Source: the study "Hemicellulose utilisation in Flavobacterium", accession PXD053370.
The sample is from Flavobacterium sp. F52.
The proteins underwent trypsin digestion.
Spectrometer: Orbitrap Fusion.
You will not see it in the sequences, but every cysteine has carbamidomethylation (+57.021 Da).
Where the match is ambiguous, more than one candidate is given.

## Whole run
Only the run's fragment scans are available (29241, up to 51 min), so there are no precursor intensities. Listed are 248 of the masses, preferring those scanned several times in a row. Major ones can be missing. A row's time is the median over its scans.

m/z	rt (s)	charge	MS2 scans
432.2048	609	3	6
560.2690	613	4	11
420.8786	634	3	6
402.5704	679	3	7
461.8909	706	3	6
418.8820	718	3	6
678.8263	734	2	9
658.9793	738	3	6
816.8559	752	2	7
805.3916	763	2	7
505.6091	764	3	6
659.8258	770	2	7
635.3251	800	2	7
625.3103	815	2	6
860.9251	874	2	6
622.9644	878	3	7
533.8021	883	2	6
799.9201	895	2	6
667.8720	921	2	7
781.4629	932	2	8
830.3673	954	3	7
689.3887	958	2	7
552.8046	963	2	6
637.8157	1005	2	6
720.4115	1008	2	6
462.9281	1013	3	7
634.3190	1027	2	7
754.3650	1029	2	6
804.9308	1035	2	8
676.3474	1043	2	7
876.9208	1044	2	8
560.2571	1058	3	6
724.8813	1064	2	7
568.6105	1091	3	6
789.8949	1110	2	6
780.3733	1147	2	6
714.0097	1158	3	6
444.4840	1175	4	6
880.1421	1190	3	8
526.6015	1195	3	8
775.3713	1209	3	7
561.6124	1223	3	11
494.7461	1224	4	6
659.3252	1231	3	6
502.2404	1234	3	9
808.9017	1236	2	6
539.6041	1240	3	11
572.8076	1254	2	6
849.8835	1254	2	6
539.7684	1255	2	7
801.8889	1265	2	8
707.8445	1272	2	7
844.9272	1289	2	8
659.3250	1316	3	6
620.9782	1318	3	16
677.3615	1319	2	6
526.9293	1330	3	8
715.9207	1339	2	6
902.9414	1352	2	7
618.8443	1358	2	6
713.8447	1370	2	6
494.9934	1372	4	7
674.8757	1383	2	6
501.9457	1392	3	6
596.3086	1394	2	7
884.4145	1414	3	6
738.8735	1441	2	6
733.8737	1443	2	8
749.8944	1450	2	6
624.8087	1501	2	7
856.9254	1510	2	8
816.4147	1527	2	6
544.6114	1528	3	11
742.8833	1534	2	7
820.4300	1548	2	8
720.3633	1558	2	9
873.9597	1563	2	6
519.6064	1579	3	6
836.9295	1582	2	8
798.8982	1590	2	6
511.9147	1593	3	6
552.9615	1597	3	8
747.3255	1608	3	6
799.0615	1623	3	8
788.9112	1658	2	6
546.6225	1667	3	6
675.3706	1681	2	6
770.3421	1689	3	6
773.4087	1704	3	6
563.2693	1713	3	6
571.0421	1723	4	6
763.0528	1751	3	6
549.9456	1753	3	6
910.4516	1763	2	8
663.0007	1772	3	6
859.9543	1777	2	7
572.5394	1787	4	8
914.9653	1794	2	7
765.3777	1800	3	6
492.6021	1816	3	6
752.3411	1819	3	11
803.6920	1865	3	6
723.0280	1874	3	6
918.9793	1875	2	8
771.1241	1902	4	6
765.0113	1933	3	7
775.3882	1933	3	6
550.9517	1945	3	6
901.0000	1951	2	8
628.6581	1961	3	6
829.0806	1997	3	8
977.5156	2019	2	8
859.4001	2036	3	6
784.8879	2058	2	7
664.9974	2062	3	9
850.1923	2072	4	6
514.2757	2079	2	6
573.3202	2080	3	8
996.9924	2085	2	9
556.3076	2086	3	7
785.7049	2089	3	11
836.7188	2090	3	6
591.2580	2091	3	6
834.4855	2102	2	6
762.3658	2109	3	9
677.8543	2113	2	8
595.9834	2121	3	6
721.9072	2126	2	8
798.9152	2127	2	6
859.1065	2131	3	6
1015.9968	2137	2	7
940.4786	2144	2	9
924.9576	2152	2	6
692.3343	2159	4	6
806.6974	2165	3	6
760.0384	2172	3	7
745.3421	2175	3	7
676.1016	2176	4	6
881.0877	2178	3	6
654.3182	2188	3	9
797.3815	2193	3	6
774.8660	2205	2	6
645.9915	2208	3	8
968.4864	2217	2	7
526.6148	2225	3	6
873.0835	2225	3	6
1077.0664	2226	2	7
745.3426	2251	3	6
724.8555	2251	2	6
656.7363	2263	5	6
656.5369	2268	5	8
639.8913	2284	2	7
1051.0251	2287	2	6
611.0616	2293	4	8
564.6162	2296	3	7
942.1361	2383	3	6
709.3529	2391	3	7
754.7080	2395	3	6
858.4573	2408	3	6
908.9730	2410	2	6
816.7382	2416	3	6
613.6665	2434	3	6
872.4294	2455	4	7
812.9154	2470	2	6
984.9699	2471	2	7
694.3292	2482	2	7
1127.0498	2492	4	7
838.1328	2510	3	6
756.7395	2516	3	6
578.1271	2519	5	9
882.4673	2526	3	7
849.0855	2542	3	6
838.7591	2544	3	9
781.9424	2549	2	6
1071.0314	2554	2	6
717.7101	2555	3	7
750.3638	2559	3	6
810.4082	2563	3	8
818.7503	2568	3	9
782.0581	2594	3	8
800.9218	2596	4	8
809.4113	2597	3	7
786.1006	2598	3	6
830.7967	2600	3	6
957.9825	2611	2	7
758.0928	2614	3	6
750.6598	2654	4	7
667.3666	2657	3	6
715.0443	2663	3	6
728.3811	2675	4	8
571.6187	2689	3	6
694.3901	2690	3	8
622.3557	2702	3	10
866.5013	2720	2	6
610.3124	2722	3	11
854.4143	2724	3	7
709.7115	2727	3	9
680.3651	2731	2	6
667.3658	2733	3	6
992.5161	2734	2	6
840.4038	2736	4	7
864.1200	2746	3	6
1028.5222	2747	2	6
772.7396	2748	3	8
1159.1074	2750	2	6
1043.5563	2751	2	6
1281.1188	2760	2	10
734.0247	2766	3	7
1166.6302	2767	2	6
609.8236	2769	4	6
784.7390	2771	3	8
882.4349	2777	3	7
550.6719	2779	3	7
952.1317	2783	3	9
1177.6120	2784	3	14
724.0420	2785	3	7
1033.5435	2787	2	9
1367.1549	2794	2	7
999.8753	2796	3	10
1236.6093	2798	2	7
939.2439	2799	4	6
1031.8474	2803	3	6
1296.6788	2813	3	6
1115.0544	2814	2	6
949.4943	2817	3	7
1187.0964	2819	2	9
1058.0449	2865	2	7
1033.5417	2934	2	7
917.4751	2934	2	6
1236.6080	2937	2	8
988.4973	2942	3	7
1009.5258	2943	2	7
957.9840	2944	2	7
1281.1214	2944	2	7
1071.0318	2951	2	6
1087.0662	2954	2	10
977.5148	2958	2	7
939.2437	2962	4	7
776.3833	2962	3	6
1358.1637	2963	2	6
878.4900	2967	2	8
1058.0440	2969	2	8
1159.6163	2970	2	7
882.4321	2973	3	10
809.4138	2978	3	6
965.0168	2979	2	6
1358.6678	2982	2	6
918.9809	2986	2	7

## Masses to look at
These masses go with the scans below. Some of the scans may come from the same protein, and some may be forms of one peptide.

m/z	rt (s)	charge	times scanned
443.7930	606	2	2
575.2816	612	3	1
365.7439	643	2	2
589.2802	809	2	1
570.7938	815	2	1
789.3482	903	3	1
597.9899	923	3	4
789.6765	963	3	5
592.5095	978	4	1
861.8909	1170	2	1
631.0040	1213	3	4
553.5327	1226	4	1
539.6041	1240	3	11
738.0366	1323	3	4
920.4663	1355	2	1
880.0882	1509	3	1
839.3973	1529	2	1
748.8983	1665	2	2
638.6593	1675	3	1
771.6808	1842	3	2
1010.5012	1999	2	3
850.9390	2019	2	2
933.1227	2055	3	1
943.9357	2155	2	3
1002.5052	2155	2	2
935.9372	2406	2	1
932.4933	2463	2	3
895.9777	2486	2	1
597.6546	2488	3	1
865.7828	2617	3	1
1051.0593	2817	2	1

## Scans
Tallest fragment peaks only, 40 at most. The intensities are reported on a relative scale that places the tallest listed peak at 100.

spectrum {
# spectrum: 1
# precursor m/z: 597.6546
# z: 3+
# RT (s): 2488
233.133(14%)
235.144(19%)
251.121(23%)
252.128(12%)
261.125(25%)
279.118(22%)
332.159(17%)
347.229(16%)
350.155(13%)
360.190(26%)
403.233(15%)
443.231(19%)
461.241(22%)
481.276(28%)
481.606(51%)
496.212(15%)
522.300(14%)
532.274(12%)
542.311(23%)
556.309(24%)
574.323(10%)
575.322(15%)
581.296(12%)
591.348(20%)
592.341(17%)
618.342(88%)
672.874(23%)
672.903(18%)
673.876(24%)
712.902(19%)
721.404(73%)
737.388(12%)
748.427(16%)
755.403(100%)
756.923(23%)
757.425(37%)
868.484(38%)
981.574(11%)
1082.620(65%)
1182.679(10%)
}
Top hit: FMAPYVTLIHGVDSLK (0.99)
Assigned peaks:
y3 347.23
y6 618.34
y7 755.40
y8 868.48
y9 981.57
y10 1082.62
y11²⁺ 591.35
y12²⁺ 672.87
y13²⁺ 721.40
y13³⁺ 481.28
y14²⁺ 756.92
b2 279.12
b3 350.16
y7-H2O 737.39
a2 251.12
internal PY 261.13
internal APY 332.16
internal PYV 360.19
internal PYVT 461.24
internal PYVTL 574.32
y14²⁺+i 757.43

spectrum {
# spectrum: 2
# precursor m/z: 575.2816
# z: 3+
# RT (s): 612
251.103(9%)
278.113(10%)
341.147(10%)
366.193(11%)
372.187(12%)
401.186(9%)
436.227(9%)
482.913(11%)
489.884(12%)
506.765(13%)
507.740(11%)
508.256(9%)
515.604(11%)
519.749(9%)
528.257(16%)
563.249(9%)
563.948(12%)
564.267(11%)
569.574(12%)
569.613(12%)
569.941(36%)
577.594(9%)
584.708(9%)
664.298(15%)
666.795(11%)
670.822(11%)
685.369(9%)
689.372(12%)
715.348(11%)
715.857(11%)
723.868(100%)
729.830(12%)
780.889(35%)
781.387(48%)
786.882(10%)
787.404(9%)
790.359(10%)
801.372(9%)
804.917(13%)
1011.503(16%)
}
Top hit: YNANIHPIHHHENK (0.90)
Assigned peaks:
y6 801.37
y6²⁺ 401.19
y8 1011.50
y12²⁺ 723.87
y12³⁺ 482.91
y13²⁺ 780.89
b2 278.11
y3-H2O 372.19
y12-NH3²⁺ 715.35
prec-NH3³⁺ 569.61
internal ANIH 436.23
y13²⁺+i 781.39

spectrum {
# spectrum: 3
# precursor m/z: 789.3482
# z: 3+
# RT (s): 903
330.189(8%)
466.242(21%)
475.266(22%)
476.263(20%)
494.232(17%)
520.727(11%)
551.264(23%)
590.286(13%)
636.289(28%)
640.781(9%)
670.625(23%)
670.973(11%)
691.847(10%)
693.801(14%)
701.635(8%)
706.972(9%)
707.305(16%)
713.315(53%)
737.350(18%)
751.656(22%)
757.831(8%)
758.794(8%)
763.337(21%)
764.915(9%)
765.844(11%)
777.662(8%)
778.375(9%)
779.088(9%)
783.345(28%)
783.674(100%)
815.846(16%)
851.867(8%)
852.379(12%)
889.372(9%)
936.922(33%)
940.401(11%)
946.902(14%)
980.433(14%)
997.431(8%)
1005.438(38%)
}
Top hit: LDQHGNGNSYGKDQDFDGGSVR (0.90)
Assigned peaks:
y5 475.27
y6 590.29
y7 737.35
y8 852.38
y9 980.43
y14²⁺ 765.84
y18²⁺ 936.92
y19²⁺ 1005.44
y19³⁺ 670.63
y21³⁺ 751.66
b4 494.23
b5 551.26
b12²⁺ 636.29
b13²⁺ 693.80
b14²⁺ 757.83
y13-H2O²⁺ 713.32
a4 466.24
prec-H2O³⁺ 783.35
prec-NH3³⁺ 783.67

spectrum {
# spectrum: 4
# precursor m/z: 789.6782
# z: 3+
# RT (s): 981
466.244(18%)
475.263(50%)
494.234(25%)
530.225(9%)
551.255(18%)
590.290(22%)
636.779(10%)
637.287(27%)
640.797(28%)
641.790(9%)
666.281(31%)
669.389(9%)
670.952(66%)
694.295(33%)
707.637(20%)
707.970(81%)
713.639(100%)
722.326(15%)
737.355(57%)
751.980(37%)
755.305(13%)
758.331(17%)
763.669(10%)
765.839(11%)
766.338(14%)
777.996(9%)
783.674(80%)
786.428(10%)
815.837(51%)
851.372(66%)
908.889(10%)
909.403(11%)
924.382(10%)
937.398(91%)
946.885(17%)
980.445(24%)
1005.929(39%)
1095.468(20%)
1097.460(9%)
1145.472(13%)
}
Relative to scan 3, this peptide measures about 0.99 Da heavier. Shared peaks include that scan's b4, b5, y5, y6, y7, y9 and y14²⁺. Shifted by that mass, divided by the ion's charge: that scan's b12²⁺ to 636.78, b13²⁺ to 694.30, b14²⁺ to 758.33, y18²⁺ to 937.40, y19²⁺ to 1005.93.
Top hit: LDQHGN[Deamidated]GNSYGKDQDFDGGSVR (0.99)
Assigned peaks:
y5 475.26
y6 590.29
y7 737.36
y9 980.45
y10 1095.47
y12²⁺ 640.80
y13²⁺ 722.33
y14²⁺ 765.84
y16²⁺ 851.37
y17²⁺ 908.89
y18²⁺ 937.40
y19²⁺ 1005.93
y19³⁺ 670.95
y20³⁺ 713.64
y21³⁺ 751.98
b4 494.23
b5 551.26
b6 666.28
b9 924.38
b12²⁺ 636.78
b13²⁺ 694.30
b14²⁺ 758.33
b15²⁺ 815.84
b17²⁺ 946.89
prec-H2O³⁺ 783.67
y14²⁺+i 766.34

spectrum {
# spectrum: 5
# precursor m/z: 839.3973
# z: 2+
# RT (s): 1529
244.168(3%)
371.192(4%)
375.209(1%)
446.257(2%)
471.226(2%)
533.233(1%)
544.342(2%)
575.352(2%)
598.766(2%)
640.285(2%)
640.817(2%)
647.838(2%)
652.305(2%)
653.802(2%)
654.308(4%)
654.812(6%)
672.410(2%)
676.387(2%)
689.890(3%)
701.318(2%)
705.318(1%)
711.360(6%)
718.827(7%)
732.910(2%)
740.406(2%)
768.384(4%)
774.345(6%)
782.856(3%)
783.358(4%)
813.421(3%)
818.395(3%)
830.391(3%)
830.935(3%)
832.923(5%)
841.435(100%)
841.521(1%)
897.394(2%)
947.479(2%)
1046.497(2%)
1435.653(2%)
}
Top hit: IQEMTEKWEQMPK (0.99)
Assigned peaks:
y2 244.17
y3 375.21
y6 818.40
y10²⁺ 654.31
y11²⁺ 718.83
y12²⁺ 782.86
b3 371.19
b8 1046.50
b10²⁺ 652.31
y12-NH3²⁺ 774.35
prec-H2O²⁺ 830.39
y10²⁺+i 654.81
y12²⁺+i 783.36

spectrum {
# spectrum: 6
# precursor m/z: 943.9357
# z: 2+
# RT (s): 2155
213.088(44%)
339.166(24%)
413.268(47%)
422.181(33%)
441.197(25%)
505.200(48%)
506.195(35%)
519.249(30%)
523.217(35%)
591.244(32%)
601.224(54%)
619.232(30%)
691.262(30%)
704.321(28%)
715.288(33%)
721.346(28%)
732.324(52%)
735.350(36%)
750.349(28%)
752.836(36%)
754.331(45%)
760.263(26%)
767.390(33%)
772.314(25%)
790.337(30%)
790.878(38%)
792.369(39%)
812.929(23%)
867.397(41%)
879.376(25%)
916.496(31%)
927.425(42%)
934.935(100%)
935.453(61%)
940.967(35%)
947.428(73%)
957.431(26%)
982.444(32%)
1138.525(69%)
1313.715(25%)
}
Top hit: QYETNIGVDLGM[Oxidation]FNNR (0.60)
Assigned peaks:
y6 754.33
y8 982.44
y10 1138.53
b4-NH3 505.20
b5-NH3 619.23
b6-NH3 732.32
prec-H2O²⁺ 934.94

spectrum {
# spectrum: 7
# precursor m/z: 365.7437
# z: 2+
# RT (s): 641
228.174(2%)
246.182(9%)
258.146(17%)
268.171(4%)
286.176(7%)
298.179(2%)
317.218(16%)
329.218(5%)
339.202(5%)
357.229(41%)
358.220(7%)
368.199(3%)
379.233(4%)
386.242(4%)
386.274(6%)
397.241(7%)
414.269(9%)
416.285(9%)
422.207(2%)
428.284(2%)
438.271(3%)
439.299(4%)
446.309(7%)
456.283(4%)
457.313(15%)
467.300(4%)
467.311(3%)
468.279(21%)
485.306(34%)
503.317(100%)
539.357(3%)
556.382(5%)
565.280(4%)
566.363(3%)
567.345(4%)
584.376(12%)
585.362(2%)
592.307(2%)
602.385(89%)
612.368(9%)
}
Top hit: KVSVAVK (0.99)
Assigned peaks:
y2 246.18
y3 317.22
y4 416.29
y5 503.32
y6 602.39
b2 228.17
b4 414.27
b5 485.31
b6 584.38
y6-NH3 585.36
b3-NH3 298.18
b4-NH3 397.24
b5-H2O 467.30
b5-NH3 468.28
b6-H2O 566.36
b6-NH3 567.35
a4 386.27
a5 457.31
a6 556.38
prec-NH3²⁺ 357.23
internal SVA 258.15
internal VSV 286.18

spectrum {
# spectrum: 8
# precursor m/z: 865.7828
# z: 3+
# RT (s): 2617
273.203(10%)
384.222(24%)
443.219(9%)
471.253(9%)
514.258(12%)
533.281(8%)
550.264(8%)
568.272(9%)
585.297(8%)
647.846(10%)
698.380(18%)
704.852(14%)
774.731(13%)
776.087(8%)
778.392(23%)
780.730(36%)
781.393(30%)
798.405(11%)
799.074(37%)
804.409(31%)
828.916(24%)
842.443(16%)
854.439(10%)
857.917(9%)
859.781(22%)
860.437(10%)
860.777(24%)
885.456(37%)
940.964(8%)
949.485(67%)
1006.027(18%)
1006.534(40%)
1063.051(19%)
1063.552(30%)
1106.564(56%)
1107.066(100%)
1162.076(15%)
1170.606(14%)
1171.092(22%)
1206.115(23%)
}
Top hit: ALAQSNIQITFDDLKEFTSNAIR (0.99)
Assigned peaks:
y9²⁺ 533.28
y12²⁺ 704.85
y13²⁺ 778.39
y14²⁺ 828.92
y15²⁺ 885.46
y16²⁺ 949.49
y17²⁺ 1006.03
y18²⁺ 1063.05
y19²⁺ 1106.56
y20²⁺ 1170.61
y20³⁺ 780.73
y21²⁺ 1206.12
y21³⁺ 804.41
b4 384.22
b5 471.25
b6 585.30
b7 698.38
y16-NH3²⁺ 940.96
y20-NH3²⁺ 1162.08
b6-NH3 568.27
prec-H2O³⁺ 859.78
y17²⁺+i 1006.53
y18²⁺+i 1063.55
y19²⁺+i 1107.07

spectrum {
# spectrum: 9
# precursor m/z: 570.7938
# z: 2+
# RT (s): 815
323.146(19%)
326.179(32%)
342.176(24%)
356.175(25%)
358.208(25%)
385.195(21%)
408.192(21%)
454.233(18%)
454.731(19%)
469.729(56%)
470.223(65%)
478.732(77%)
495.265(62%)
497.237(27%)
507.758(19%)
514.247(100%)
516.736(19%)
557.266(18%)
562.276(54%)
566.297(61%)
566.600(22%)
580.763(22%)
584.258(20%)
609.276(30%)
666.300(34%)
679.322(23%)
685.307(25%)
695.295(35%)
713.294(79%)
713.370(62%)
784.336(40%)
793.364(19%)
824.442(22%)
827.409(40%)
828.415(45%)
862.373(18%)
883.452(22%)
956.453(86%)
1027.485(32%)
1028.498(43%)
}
Top hit: IAENFAHNPK (0.99)
Assigned peaks:
y3 358.21
y4 495.27
y5 566.30
y6 713.37
y7 827.41
y8 956.45
y8²⁺ 478.73
y9 1027.49
y9²⁺ 514.25
y8-H2O²⁺ 469.73
y8-NH3²⁺ 470.22
b5-H2O 557.27
prec-NH3²⁺ 562.28
internal AHN 323.15

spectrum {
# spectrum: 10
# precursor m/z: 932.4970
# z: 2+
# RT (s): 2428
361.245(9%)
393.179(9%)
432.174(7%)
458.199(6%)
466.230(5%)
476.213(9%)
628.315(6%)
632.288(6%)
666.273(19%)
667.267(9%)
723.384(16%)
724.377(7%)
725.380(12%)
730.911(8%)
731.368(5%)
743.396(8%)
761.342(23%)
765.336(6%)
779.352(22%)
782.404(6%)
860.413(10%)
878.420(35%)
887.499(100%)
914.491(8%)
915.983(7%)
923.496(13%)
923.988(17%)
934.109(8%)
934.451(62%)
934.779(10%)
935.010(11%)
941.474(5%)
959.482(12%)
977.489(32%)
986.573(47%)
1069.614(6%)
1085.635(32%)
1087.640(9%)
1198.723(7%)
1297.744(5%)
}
Top hit: FSGTTGDIVVPNMAITIK (0.90)
Assigned peaks:
y3 361.25
y8 887.50
y9 986.57
y10 1085.64
y11 1198.72
b4 393.18
b7 666.27
b8 779.35
b9 878.42
b10 977.49
b5-H2O 476.21
b8-H2O 761.34
b9-H2O 860.41
b10-H2O 959.48
prec-H2O²⁺ 923.50
prec-NH3²⁺ 923.99
internal PNMAIT 628.32

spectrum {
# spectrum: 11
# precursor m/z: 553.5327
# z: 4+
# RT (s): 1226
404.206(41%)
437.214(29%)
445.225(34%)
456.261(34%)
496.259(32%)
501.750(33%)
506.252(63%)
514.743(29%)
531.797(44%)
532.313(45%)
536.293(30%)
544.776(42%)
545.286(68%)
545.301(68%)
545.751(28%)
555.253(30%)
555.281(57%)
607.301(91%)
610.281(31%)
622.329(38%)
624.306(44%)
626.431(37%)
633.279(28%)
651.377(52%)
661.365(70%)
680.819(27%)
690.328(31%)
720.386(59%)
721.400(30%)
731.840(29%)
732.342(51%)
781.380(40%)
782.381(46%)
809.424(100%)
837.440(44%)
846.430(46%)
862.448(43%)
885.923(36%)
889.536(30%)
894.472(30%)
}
Top hit: ILNTFNHENHGTLITSNSAK (0.60)
Assigned peaks:
y5 506.25
y6 607.30
y7 720.39
y17³⁺ 624.31
b12-H2O²⁺ 680.82

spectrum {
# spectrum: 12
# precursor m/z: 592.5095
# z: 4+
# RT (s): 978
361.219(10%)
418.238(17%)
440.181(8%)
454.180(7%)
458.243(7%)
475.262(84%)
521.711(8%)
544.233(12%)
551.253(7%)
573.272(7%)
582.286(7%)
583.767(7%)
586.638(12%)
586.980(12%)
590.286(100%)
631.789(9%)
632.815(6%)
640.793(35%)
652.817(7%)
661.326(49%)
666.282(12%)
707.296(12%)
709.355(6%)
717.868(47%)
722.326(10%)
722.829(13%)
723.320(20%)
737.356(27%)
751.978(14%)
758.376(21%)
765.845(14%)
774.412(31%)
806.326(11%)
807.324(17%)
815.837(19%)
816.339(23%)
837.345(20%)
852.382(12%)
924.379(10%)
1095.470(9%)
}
Same neutral mass as scan 4, at another charge and at about the same time. Shared peaks include that scan's y5, y6, y7, y10, y12²⁺, y13²⁺, y14²⁺ and y21³⁺.
Top hit: LDQHGN[Deamidated]GNSYGKDQDFDGGSVR (0.95)
Assigned peaks:
y3 361.22
y4 418.24
y5 475.26
y6 590.29
y7 737.36
y8 852.38
y10 1095.47
y12²⁺ 640.79
y13²⁺ 722.33
y14²⁺ 765.85
y21³⁺ 751.98
b5 551.25
b6 666.28
b8 837.35
b9 924.38
b10²⁺ 544.23
b15²⁺ 815.84
y5-NH3 458.24
y6-NH3 573.27
y12-H2O²⁺ 631.79
b9-NH3²⁺ 454.18
b15-NH3²⁺ 807.32
y13²⁺+i 722.83
b15²⁺+i 816.34

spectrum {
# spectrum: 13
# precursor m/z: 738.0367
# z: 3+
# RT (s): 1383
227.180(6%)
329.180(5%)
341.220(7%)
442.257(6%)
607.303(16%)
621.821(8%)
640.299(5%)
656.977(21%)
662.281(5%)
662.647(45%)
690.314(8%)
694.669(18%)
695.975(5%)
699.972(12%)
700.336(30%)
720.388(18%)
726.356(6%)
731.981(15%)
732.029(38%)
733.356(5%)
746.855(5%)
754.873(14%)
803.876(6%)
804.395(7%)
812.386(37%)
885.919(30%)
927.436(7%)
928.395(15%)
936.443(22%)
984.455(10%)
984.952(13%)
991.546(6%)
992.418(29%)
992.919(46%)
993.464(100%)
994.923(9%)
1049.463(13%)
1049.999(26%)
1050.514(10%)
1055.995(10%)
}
Top hit: ILNTFN[Deamidated]HENHGTLITSNSAK (0.98)
Assigned peaks:
y6 607.30
y7 720.39
y10 991.55
y12²⁺ 621.82
y14²⁺ 754.87
y15²⁺ 812.39
y16²⁺ 885.92
y17²⁺ 936.44
y18²⁺ 993.46
y18³⁺ 662.65
y19²⁺ 1050.00
y19³⁺ 700.34
b3 341.22
b4 442.26
b12²⁺ 690.31
b13²⁺ 746.86
y15-NH3²⁺ 803.88
y17-H2O²⁺ 927.44
y18-H2O²⁺ 984.46
y18-NH3²⁺ 984.95
prec-H2O³⁺ 732.03
internal LNT 329.18

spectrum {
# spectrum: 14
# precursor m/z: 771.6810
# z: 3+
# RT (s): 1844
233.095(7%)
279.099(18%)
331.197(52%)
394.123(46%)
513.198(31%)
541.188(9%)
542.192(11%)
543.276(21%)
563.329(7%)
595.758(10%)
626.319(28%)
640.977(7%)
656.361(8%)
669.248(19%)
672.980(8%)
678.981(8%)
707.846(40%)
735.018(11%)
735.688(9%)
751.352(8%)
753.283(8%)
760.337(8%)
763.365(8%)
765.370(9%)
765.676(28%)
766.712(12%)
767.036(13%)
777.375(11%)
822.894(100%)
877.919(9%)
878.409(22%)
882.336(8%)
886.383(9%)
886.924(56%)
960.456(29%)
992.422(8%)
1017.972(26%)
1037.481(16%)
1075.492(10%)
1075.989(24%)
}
Top hit: YDDFQTEYGSGSHGILPDPSK (0.99)
Assigned peaks:
y3 331.20
y5 543.28
y6 656.36
y13²⁺ 626.32
y14²⁺ 707.85
y16²⁺ 822.89
y17²⁺ 886.92
y18²⁺ 960.46
y19²⁺ 1017.97
y19³⁺ 678.98
y20²⁺ 1075.49
b2 279.10
b3 394.12
b4 541.19
b5 669.25
y15-H2O²⁺ 763.37
y17-H2O²⁺ 877.92
y17-NH3²⁺ 878.41
a4 513.20
prec-H2O³⁺ 765.68
y20²⁺+i 1075.99

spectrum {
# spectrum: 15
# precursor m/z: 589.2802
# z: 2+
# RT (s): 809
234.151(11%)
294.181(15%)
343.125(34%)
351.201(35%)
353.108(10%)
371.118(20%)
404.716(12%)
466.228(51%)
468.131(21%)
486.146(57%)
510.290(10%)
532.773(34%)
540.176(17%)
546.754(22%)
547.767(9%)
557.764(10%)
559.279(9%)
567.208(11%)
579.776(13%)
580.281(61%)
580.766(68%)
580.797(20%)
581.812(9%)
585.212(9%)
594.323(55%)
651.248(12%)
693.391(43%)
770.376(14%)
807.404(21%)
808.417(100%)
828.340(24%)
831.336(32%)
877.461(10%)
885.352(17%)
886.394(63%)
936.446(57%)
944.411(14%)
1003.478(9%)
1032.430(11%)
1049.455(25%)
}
Top hit: KYSCEYISK (0.99)
Assigned peaks:
y4 510.29
y7 886.39
y8 1049.46
b6 831.34
b7 944.41
y8-NH3 1032.43
b5-NH3 651.25
a3 351.20
prec-NH3²⁺ 580.77
internal YSCE 540.18

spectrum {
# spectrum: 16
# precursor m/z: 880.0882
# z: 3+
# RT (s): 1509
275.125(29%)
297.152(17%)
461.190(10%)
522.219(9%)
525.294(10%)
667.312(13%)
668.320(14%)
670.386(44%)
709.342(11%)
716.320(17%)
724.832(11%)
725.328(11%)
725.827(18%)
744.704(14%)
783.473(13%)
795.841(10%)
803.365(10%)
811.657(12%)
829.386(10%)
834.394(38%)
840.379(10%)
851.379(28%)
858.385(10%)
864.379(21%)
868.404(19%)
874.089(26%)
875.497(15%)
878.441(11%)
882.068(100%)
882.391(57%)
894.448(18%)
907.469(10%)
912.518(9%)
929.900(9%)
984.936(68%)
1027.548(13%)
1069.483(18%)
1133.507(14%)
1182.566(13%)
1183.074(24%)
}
Top hit: HHADYLNPKEQDYDELPAQINK (0.90)
Assigned peaks:
y6 670.39
y7 783.47
y8 912.52
y9 1027.55
y15²⁺ 894.45
y20²⁺ 1182.57
b2 275.13
b4 461.19
b7 851.38
b11²⁺ 667.31
b12²⁺ 724.83
b16²⁺ 984.94
b12-NH3²⁺ 716.32
prec-H2O³⁺ 874.09
b12²⁺+i 725.33
b12²⁺+2i 725.83
y20²⁺+i 1183.07

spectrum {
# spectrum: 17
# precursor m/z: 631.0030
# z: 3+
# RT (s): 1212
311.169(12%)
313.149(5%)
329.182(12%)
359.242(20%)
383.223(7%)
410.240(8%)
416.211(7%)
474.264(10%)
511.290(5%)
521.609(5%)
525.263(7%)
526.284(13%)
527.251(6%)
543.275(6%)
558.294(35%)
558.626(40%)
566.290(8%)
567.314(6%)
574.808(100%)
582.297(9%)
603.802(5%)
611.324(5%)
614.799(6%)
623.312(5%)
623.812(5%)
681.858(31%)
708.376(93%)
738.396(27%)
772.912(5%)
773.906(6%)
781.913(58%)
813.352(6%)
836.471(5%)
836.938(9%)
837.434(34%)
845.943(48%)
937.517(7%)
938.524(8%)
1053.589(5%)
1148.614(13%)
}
Top hit: unknown

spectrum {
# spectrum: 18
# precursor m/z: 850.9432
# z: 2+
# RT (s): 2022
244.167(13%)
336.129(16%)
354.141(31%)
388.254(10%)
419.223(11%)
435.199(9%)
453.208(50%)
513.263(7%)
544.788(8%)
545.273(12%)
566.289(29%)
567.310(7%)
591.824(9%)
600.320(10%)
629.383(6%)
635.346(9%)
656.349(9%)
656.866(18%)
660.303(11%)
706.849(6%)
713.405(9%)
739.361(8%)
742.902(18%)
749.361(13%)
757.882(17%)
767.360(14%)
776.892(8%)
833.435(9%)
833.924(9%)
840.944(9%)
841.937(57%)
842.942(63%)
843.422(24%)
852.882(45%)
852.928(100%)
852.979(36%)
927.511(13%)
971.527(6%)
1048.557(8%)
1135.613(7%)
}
Top hit: ESHVLSNLSVYDLPK (0.99)
Assigned peaks:
y2 244.17
y5 635.35
y9 1048.56
y10 1135.61
y13²⁺ 742.90
b3 354.14
b4 453.21
b5 566.29
b7 767.36
b3-H2O 336.13
b4-H2O 435.20
b7-H2O 749.36
prec-H2O²⁺ 841.94

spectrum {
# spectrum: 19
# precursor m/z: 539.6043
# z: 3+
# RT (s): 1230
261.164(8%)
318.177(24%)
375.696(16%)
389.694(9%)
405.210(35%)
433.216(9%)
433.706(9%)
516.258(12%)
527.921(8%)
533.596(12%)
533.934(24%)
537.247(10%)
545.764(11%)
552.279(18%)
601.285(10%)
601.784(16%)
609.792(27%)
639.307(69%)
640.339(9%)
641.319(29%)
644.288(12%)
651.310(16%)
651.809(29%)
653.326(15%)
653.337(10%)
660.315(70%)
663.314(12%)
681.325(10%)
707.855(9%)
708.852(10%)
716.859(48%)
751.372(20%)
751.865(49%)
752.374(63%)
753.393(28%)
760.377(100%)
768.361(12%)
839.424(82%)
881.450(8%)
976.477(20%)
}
Top hit: none found

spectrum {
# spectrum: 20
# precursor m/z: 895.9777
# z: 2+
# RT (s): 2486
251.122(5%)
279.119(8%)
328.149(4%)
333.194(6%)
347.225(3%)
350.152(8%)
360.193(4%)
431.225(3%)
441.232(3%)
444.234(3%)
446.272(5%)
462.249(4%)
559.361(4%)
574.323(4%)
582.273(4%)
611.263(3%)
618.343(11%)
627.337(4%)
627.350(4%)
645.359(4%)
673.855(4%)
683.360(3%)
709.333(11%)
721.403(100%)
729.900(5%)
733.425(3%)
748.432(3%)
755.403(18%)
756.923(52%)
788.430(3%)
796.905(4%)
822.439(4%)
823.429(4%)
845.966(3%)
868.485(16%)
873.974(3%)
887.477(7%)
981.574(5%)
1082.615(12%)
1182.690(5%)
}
Same neutral mass as scan 1, in a different charge state and at about the same time. Recurring here: scan 1's y3, y6, y7, y8, y9, y10, y13²⁺ and y14²⁺.
Top hit: FMAPYVTLIHGVDSLK (0.99)
Assigned peaks:
y3 347.23
y4 462.25
y6 618.34
y7 755.40
y8 868.49
y9 981.57
y10 1082.62
y13²⁺ 721.40
y14²⁺ 756.92
y15²⁺ 822.44
b2 279.12
b3 350.15
b6 709.33
a2 251.12
internal PYV 360.19
internal APYV 431.23
internal PYVTL 574.32
Probable second peptide in the scan: TPELLENNAIHLLWK, 2+, precursor 895.99. Ions: b3 328.15, b4 441.23, y3 446.27, y4 559.36, b6 683.36

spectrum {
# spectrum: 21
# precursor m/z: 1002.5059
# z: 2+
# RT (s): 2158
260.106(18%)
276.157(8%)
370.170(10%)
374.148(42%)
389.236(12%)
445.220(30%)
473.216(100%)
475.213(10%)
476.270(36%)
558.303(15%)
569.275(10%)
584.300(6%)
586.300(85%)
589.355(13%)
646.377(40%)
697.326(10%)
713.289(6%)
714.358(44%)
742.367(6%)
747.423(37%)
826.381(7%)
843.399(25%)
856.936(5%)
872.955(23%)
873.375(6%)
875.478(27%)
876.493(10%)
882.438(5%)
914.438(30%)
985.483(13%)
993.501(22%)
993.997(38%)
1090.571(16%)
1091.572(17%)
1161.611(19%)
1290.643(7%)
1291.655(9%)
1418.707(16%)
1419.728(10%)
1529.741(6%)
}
Top hit: MQNVIQEASQQTGLSLEK (0.99)
Assigned peaks:
y2 276.16
y3 389.24
y4 476.27
y5 589.36
y6 646.38
y7 747.42
y8 875.48
y10 1090.57
y11 1161.61
y12 1290.64
y13 1418.71
y16²⁺ 872.96
b2 260.11
b3 374.15
b4 473.22
b5 586.30
b6 714.36
b7 843.40
b8 914.44
b5-NH3 569.28
b6-NH3 697.33
b7-NH3 826.38
a4 445.22
a5 558.30
prec-H2O²⁺ 993.50
prec-NH3²⁺ 994.00
y10+i 1091.57
y12+i 1291.66

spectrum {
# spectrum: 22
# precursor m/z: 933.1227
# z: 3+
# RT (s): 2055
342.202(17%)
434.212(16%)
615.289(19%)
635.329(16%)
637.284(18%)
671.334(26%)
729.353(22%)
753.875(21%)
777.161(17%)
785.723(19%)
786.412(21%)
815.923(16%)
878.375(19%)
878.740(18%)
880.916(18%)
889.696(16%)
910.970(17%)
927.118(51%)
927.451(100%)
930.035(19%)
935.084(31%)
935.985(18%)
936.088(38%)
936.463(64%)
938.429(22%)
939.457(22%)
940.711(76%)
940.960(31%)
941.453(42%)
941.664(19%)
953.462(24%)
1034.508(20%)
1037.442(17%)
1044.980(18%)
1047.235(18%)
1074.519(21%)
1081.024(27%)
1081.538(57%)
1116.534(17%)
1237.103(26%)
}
Top hit: EALEGHPELELTHIHLNDDTVAGMR (0.60)
Assigned peaks:
y4 434.21
y12²⁺ 671.33
y19²⁺ 1081.02
b6 637.28
prec-H2O³⁺ 927.12
prec-NH3³⁺ 927.45

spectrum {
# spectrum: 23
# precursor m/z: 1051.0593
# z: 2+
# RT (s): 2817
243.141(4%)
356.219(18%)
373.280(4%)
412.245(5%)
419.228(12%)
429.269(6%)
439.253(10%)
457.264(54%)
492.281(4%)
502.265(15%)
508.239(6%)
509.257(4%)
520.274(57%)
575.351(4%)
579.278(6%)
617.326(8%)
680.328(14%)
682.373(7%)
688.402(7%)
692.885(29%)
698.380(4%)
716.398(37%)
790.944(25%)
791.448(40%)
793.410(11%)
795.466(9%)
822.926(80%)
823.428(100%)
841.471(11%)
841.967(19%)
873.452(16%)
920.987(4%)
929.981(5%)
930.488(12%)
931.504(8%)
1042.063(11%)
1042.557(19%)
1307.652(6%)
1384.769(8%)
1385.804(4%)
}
Top hit: IELTPQIDVDAILTAMTEK (0.99)
Assigned peaks:
y4 508.24
y5 579.28
y6 680.33
y7 793.41
y15²⁺ 822.93
y16²⁺ 873.45
y17²⁺ 929.98
b3 356.22
b4 457.26
b6 682.37
b7 795.47
y17-H2O²⁺ 920.99
b4-H2O 439.25
a4 429.27
prec-H2O²⁺ 1042.06
prec-NH3²⁺ 1042.56
y15²⁺+i 823.43
Probable second peptide in the scan: ASFITPVPGGVGPMTIAMLLK, 2+, precursor 1050.58. Ions: y3 373.28, b4 419.23, b5 520.27, b6 617.33, b7 716.40, y14 1384.77

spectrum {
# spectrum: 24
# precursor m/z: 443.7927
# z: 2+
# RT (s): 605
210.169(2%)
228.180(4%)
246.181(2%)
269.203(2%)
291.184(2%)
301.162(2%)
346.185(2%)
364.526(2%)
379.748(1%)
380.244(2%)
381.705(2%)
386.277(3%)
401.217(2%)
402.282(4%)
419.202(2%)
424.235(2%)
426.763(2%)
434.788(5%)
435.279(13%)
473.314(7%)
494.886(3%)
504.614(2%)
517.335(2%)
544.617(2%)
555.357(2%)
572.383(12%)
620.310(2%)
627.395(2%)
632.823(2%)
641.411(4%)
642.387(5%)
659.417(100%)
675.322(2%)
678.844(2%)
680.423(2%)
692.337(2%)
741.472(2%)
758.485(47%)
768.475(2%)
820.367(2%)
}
Relative to scan 7, the neutral mass is about 156.10 Da heavier. Shifted by that mass: that scan's y2 to 402.28 (y3 here), y3 to 473.31 (y4 here), y4 to 572.38 (y5 here), y5 to 659.42 (y6 here), y6 to 758.49 (y7 here).
Top hit: KVSVAVKR (0.99)
Assigned peaks:
y3 402.28
y4 473.31
y5 572.38
y6 659.42
y7 758.49
y7²⁺ 379.75
y5-NH3 555.36
y6-H2O 641.41
y6-NH3 642.39
y7-NH3 741.47
prec-H2O²⁺ 434.79
prec-NH3²⁺ 435.28

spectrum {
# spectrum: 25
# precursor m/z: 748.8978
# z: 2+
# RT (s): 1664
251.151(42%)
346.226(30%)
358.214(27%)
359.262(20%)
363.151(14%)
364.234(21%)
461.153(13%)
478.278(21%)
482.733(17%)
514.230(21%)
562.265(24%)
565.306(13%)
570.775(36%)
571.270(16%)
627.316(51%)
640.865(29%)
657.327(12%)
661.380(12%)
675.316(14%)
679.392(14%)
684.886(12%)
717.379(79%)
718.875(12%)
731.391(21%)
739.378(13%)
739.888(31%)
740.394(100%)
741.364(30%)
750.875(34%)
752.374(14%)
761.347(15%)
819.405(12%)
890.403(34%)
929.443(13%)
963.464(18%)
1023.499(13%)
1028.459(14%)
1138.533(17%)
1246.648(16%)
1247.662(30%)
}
Top hit: HLINSLSEEDLVK (0.99)
Assigned peaks:
y3 359.26
y7 819.41
y11 1246.65
b2 251.15
b3 364.23
b4 478.28
b5 565.31
b9 1023.50
b10 1138.53
b3-H2O 346.23
b6-NH3 661.38
prec-H2O²⁺ 739.89
prec-NH3²⁺ 740.39
internal SEED 461.15

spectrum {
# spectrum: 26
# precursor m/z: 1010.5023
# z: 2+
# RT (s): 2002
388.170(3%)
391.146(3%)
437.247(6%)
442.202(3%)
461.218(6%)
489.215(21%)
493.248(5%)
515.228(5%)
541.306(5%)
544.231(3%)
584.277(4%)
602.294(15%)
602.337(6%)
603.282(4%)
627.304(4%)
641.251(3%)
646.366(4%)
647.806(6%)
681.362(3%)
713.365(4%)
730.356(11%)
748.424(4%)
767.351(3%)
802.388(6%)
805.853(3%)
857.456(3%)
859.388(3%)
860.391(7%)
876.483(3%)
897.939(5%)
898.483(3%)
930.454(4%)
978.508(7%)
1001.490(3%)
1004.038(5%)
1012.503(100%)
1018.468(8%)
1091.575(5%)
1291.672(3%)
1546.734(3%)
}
Relative to scan 21, this peptide measures about 15.99 Da heavier. The peaks in common include scan 21's y6. Moved by the same mass: scan 21's b4 to 489.22, b5 to 602.29, b6 to 730.36, b7 to 859.39.
Top hit: M[Oxidation]QNVIQEASQQTGLSLEK (0.90)
Assigned peaks:
y6 646.37
b4 489.22
b5 602.29
b6 730.36
b7 859.39
y8-H2O 857.46
b5-H2O 584.28
a4 461.22
prec-CH4SO²⁺ 978.51
prec-H2O²⁺ 1001.49

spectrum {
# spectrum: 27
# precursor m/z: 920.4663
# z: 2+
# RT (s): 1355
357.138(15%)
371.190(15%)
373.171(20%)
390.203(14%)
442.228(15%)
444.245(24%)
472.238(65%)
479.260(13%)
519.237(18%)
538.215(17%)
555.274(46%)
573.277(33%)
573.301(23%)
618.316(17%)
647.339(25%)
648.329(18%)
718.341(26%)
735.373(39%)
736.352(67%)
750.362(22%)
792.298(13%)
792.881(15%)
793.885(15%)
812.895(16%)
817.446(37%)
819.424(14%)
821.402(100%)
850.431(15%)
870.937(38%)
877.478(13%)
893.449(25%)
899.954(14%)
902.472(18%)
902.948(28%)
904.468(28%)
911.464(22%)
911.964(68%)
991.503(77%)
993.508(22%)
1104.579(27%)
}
Top hit: VVGDTTYISSGLKENEK (0.85); alternatively VVGDTTYLSSGLKENEK (0.10)
Assigned peaks for the first candidate:
y3 390.20
y4 519.24
y5 647.34
y7 817.45
y8 904.47
y9 991.50
y10 1104.58
y13²⁺ 735.37
y14²⁺ 792.88
y15²⁺ 821.40
y16²⁺ 870.94
b4 371.19
b5 472.24
b6 573.28
b7 736.35
y3-NH3 373.17
y15-NH3²⁺ 812.90
b6-H2O 555.27
b7-H2O 718.34
a5 444.25
prec-H2O²⁺ 911.46
prec-NH3²⁺ 911.96

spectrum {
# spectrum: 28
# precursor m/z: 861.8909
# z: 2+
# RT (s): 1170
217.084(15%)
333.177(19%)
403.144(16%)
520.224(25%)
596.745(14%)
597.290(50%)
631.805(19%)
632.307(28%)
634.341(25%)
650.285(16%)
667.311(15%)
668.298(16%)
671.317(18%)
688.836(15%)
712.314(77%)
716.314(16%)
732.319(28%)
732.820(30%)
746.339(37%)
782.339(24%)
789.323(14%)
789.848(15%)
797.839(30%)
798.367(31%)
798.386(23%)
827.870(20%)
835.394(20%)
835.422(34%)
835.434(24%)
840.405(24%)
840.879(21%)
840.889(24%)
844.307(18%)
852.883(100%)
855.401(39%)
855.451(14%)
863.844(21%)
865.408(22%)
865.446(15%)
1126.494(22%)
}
Top hit: KMEMFDTKN[Deamidated]GTEYK (0.45)
Assigned peaks:
y5 597.29
y6 712.31
y7 840.41
y12²⁺ 732.32
y13²⁺ 797.84
b4 520.22
b9 1126.49
y13-NH3²⁺ 789.32
prec-H2O²⁺ 852.88
internal N[Deamidated]GTE 403.14
y12²⁺+i 732.82

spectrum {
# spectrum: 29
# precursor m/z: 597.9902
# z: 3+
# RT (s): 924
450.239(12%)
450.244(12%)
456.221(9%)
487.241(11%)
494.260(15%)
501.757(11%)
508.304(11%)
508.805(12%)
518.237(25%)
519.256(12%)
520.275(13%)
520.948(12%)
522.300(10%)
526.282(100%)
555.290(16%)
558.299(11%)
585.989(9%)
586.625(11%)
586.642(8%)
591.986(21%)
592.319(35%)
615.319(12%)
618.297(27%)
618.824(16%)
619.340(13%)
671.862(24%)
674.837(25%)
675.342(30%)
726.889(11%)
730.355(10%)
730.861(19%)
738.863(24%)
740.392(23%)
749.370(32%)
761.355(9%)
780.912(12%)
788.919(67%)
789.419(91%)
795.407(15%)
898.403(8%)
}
Top hit: no reliable match

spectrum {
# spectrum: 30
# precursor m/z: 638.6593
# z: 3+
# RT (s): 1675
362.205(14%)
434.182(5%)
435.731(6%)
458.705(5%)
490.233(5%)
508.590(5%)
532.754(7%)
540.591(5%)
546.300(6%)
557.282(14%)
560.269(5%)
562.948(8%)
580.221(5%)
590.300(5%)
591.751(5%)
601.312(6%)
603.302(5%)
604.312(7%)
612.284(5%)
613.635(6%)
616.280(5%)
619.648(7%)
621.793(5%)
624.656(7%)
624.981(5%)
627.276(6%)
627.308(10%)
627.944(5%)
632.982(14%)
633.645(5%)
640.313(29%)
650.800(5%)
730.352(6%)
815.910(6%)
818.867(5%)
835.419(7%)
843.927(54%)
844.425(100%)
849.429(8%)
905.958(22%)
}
Top hit: NIGGNHVDKELDLFNTK (0.60)
Assigned peaks:
y3 362.21
y15²⁺ 843.93
b10²⁺ 532.75
y10-NH3²⁺ 603.30
y15-NH3²⁺ 835.42
prec-NH3³⁺ 632.98
internal DLFN 490.23
y15²⁺+i 844.43

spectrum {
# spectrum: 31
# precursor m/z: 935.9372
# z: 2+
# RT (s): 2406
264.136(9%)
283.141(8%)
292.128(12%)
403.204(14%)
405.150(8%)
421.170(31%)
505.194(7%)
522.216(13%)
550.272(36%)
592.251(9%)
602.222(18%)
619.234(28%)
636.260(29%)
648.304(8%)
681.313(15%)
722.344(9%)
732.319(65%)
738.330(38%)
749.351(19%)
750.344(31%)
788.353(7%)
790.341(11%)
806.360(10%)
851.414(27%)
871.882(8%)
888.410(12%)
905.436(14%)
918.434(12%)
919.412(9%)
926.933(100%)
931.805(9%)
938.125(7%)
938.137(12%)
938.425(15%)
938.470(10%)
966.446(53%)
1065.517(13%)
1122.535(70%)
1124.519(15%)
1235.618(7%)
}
Top hit: QYETNIGVDLGMFNNR (0.99)
Assigned peaks:
y3 403.20
y4 550.27
y5 681.31
y6 738.33
y7 851.41
y8 966.45
y9 1065.52
y10 1122.54
y11 1235.62
b2 292.13
b3 421.17
b4 522.22
b5 636.26
b6 749.35
b7 806.36
b8 905.44
b4-NH3 505.19
b5-NH3 619.23
b6-NH3 732.32
b7-H2O 788.35
b8-NH3 888.41
a2 264.14
prec-H2O²⁺ 926.93

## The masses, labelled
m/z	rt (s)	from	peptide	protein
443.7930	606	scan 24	KVSVAVKR	rpsR
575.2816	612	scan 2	YNANIHPIHHHENK	-
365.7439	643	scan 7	KVSVAVK	rpsR
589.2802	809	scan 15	KYSCEYISK	-
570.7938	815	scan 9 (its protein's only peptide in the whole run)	IAENFAHNPK	DNA polymerase III subunit delta (A0A444VTV0) (rests on one peptide)
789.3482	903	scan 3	LDQHGNGNSYGKDQDFDGGSVR	-
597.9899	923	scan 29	unknown	-
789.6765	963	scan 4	LDQHGN[Deamidated]GNSYGKDQDFDGGSVR	-
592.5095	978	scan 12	LDQHGN[Deamidated]GNSYGKDQDFDGGSVR	-
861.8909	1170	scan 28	KMEMFDTKN[Deamidated]GTEYK (only a guess)	-
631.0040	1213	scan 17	unknown	-
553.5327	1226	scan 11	ILNTFNHENHGTLITSNSAK (uncertain)	-
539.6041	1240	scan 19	unknown	-
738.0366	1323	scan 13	ILNTFN[Deamidated]HENHGTLITSNSAK	-
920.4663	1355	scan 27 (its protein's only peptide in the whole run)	VVGDTTYISSGLKENEK	RND family efflux transporter MFP subunit (A0A444VT36) (rests on one peptide)
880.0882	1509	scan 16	HHADYLNPKEQDYDELPAQINK	-
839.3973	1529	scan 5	IQEMTEKWEQMPK	Pyridoxal phosphate homeostasis protein (A0A444VSM6)
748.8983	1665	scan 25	HLINSLSEEDLVK	-
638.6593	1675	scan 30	NIGGNHVDKELDLFNTK (uncertain)	-
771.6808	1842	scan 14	YDDFQTEYGSGSHGILPDPSK	-
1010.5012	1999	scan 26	M[Oxidation]QNVIQEASQQTGLSLEK	-
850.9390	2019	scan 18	ESHVLSNLSVYDLPK	-
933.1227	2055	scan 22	EALEGHPELELTHIHLNDDTVAGMR (uncertain)	carA, if the peptide is right
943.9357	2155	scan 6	QYETNIGVDLGM[Oxidation]FNNR (uncertain)	-
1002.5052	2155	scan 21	MQNVIQEASQQTGLSLEK	-
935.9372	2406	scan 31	QYETNIGVDLGMFNNR	-
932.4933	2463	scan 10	FSGTTGDIVVPNMAITIK	-
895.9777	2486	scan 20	FMAPYVTLIHGVDSLK	Pyridoxal phosphate homeostasis protein (A0A444VSM6)
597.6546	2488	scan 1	FMAPYVTLIHGVDSLK	Pyridoxal phosphate homeostasis protein (A0A444VSM6)
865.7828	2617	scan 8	ALAQSNIQITFDDLKEFTSNAIR	-
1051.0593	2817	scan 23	IELTPQIDVDAILTAMTEK	-

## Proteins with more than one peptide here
- Scans 1, 5 and 20: 2 peptides of Pyridoxal phosphate homeostasis protein (NU08_4476, A0A444VSM6, Flavobacterium anhuiense). These scans cover residues 48-60 and 77-92 of its 219 residues.
- Scans 7 and 24: 2 peptides of Small ribosomal subunit protein bS18 (rpsR, A0A1G5GV17, Flavobacterium anhuiense). These scans cover residues 76-83 of its 98 residues.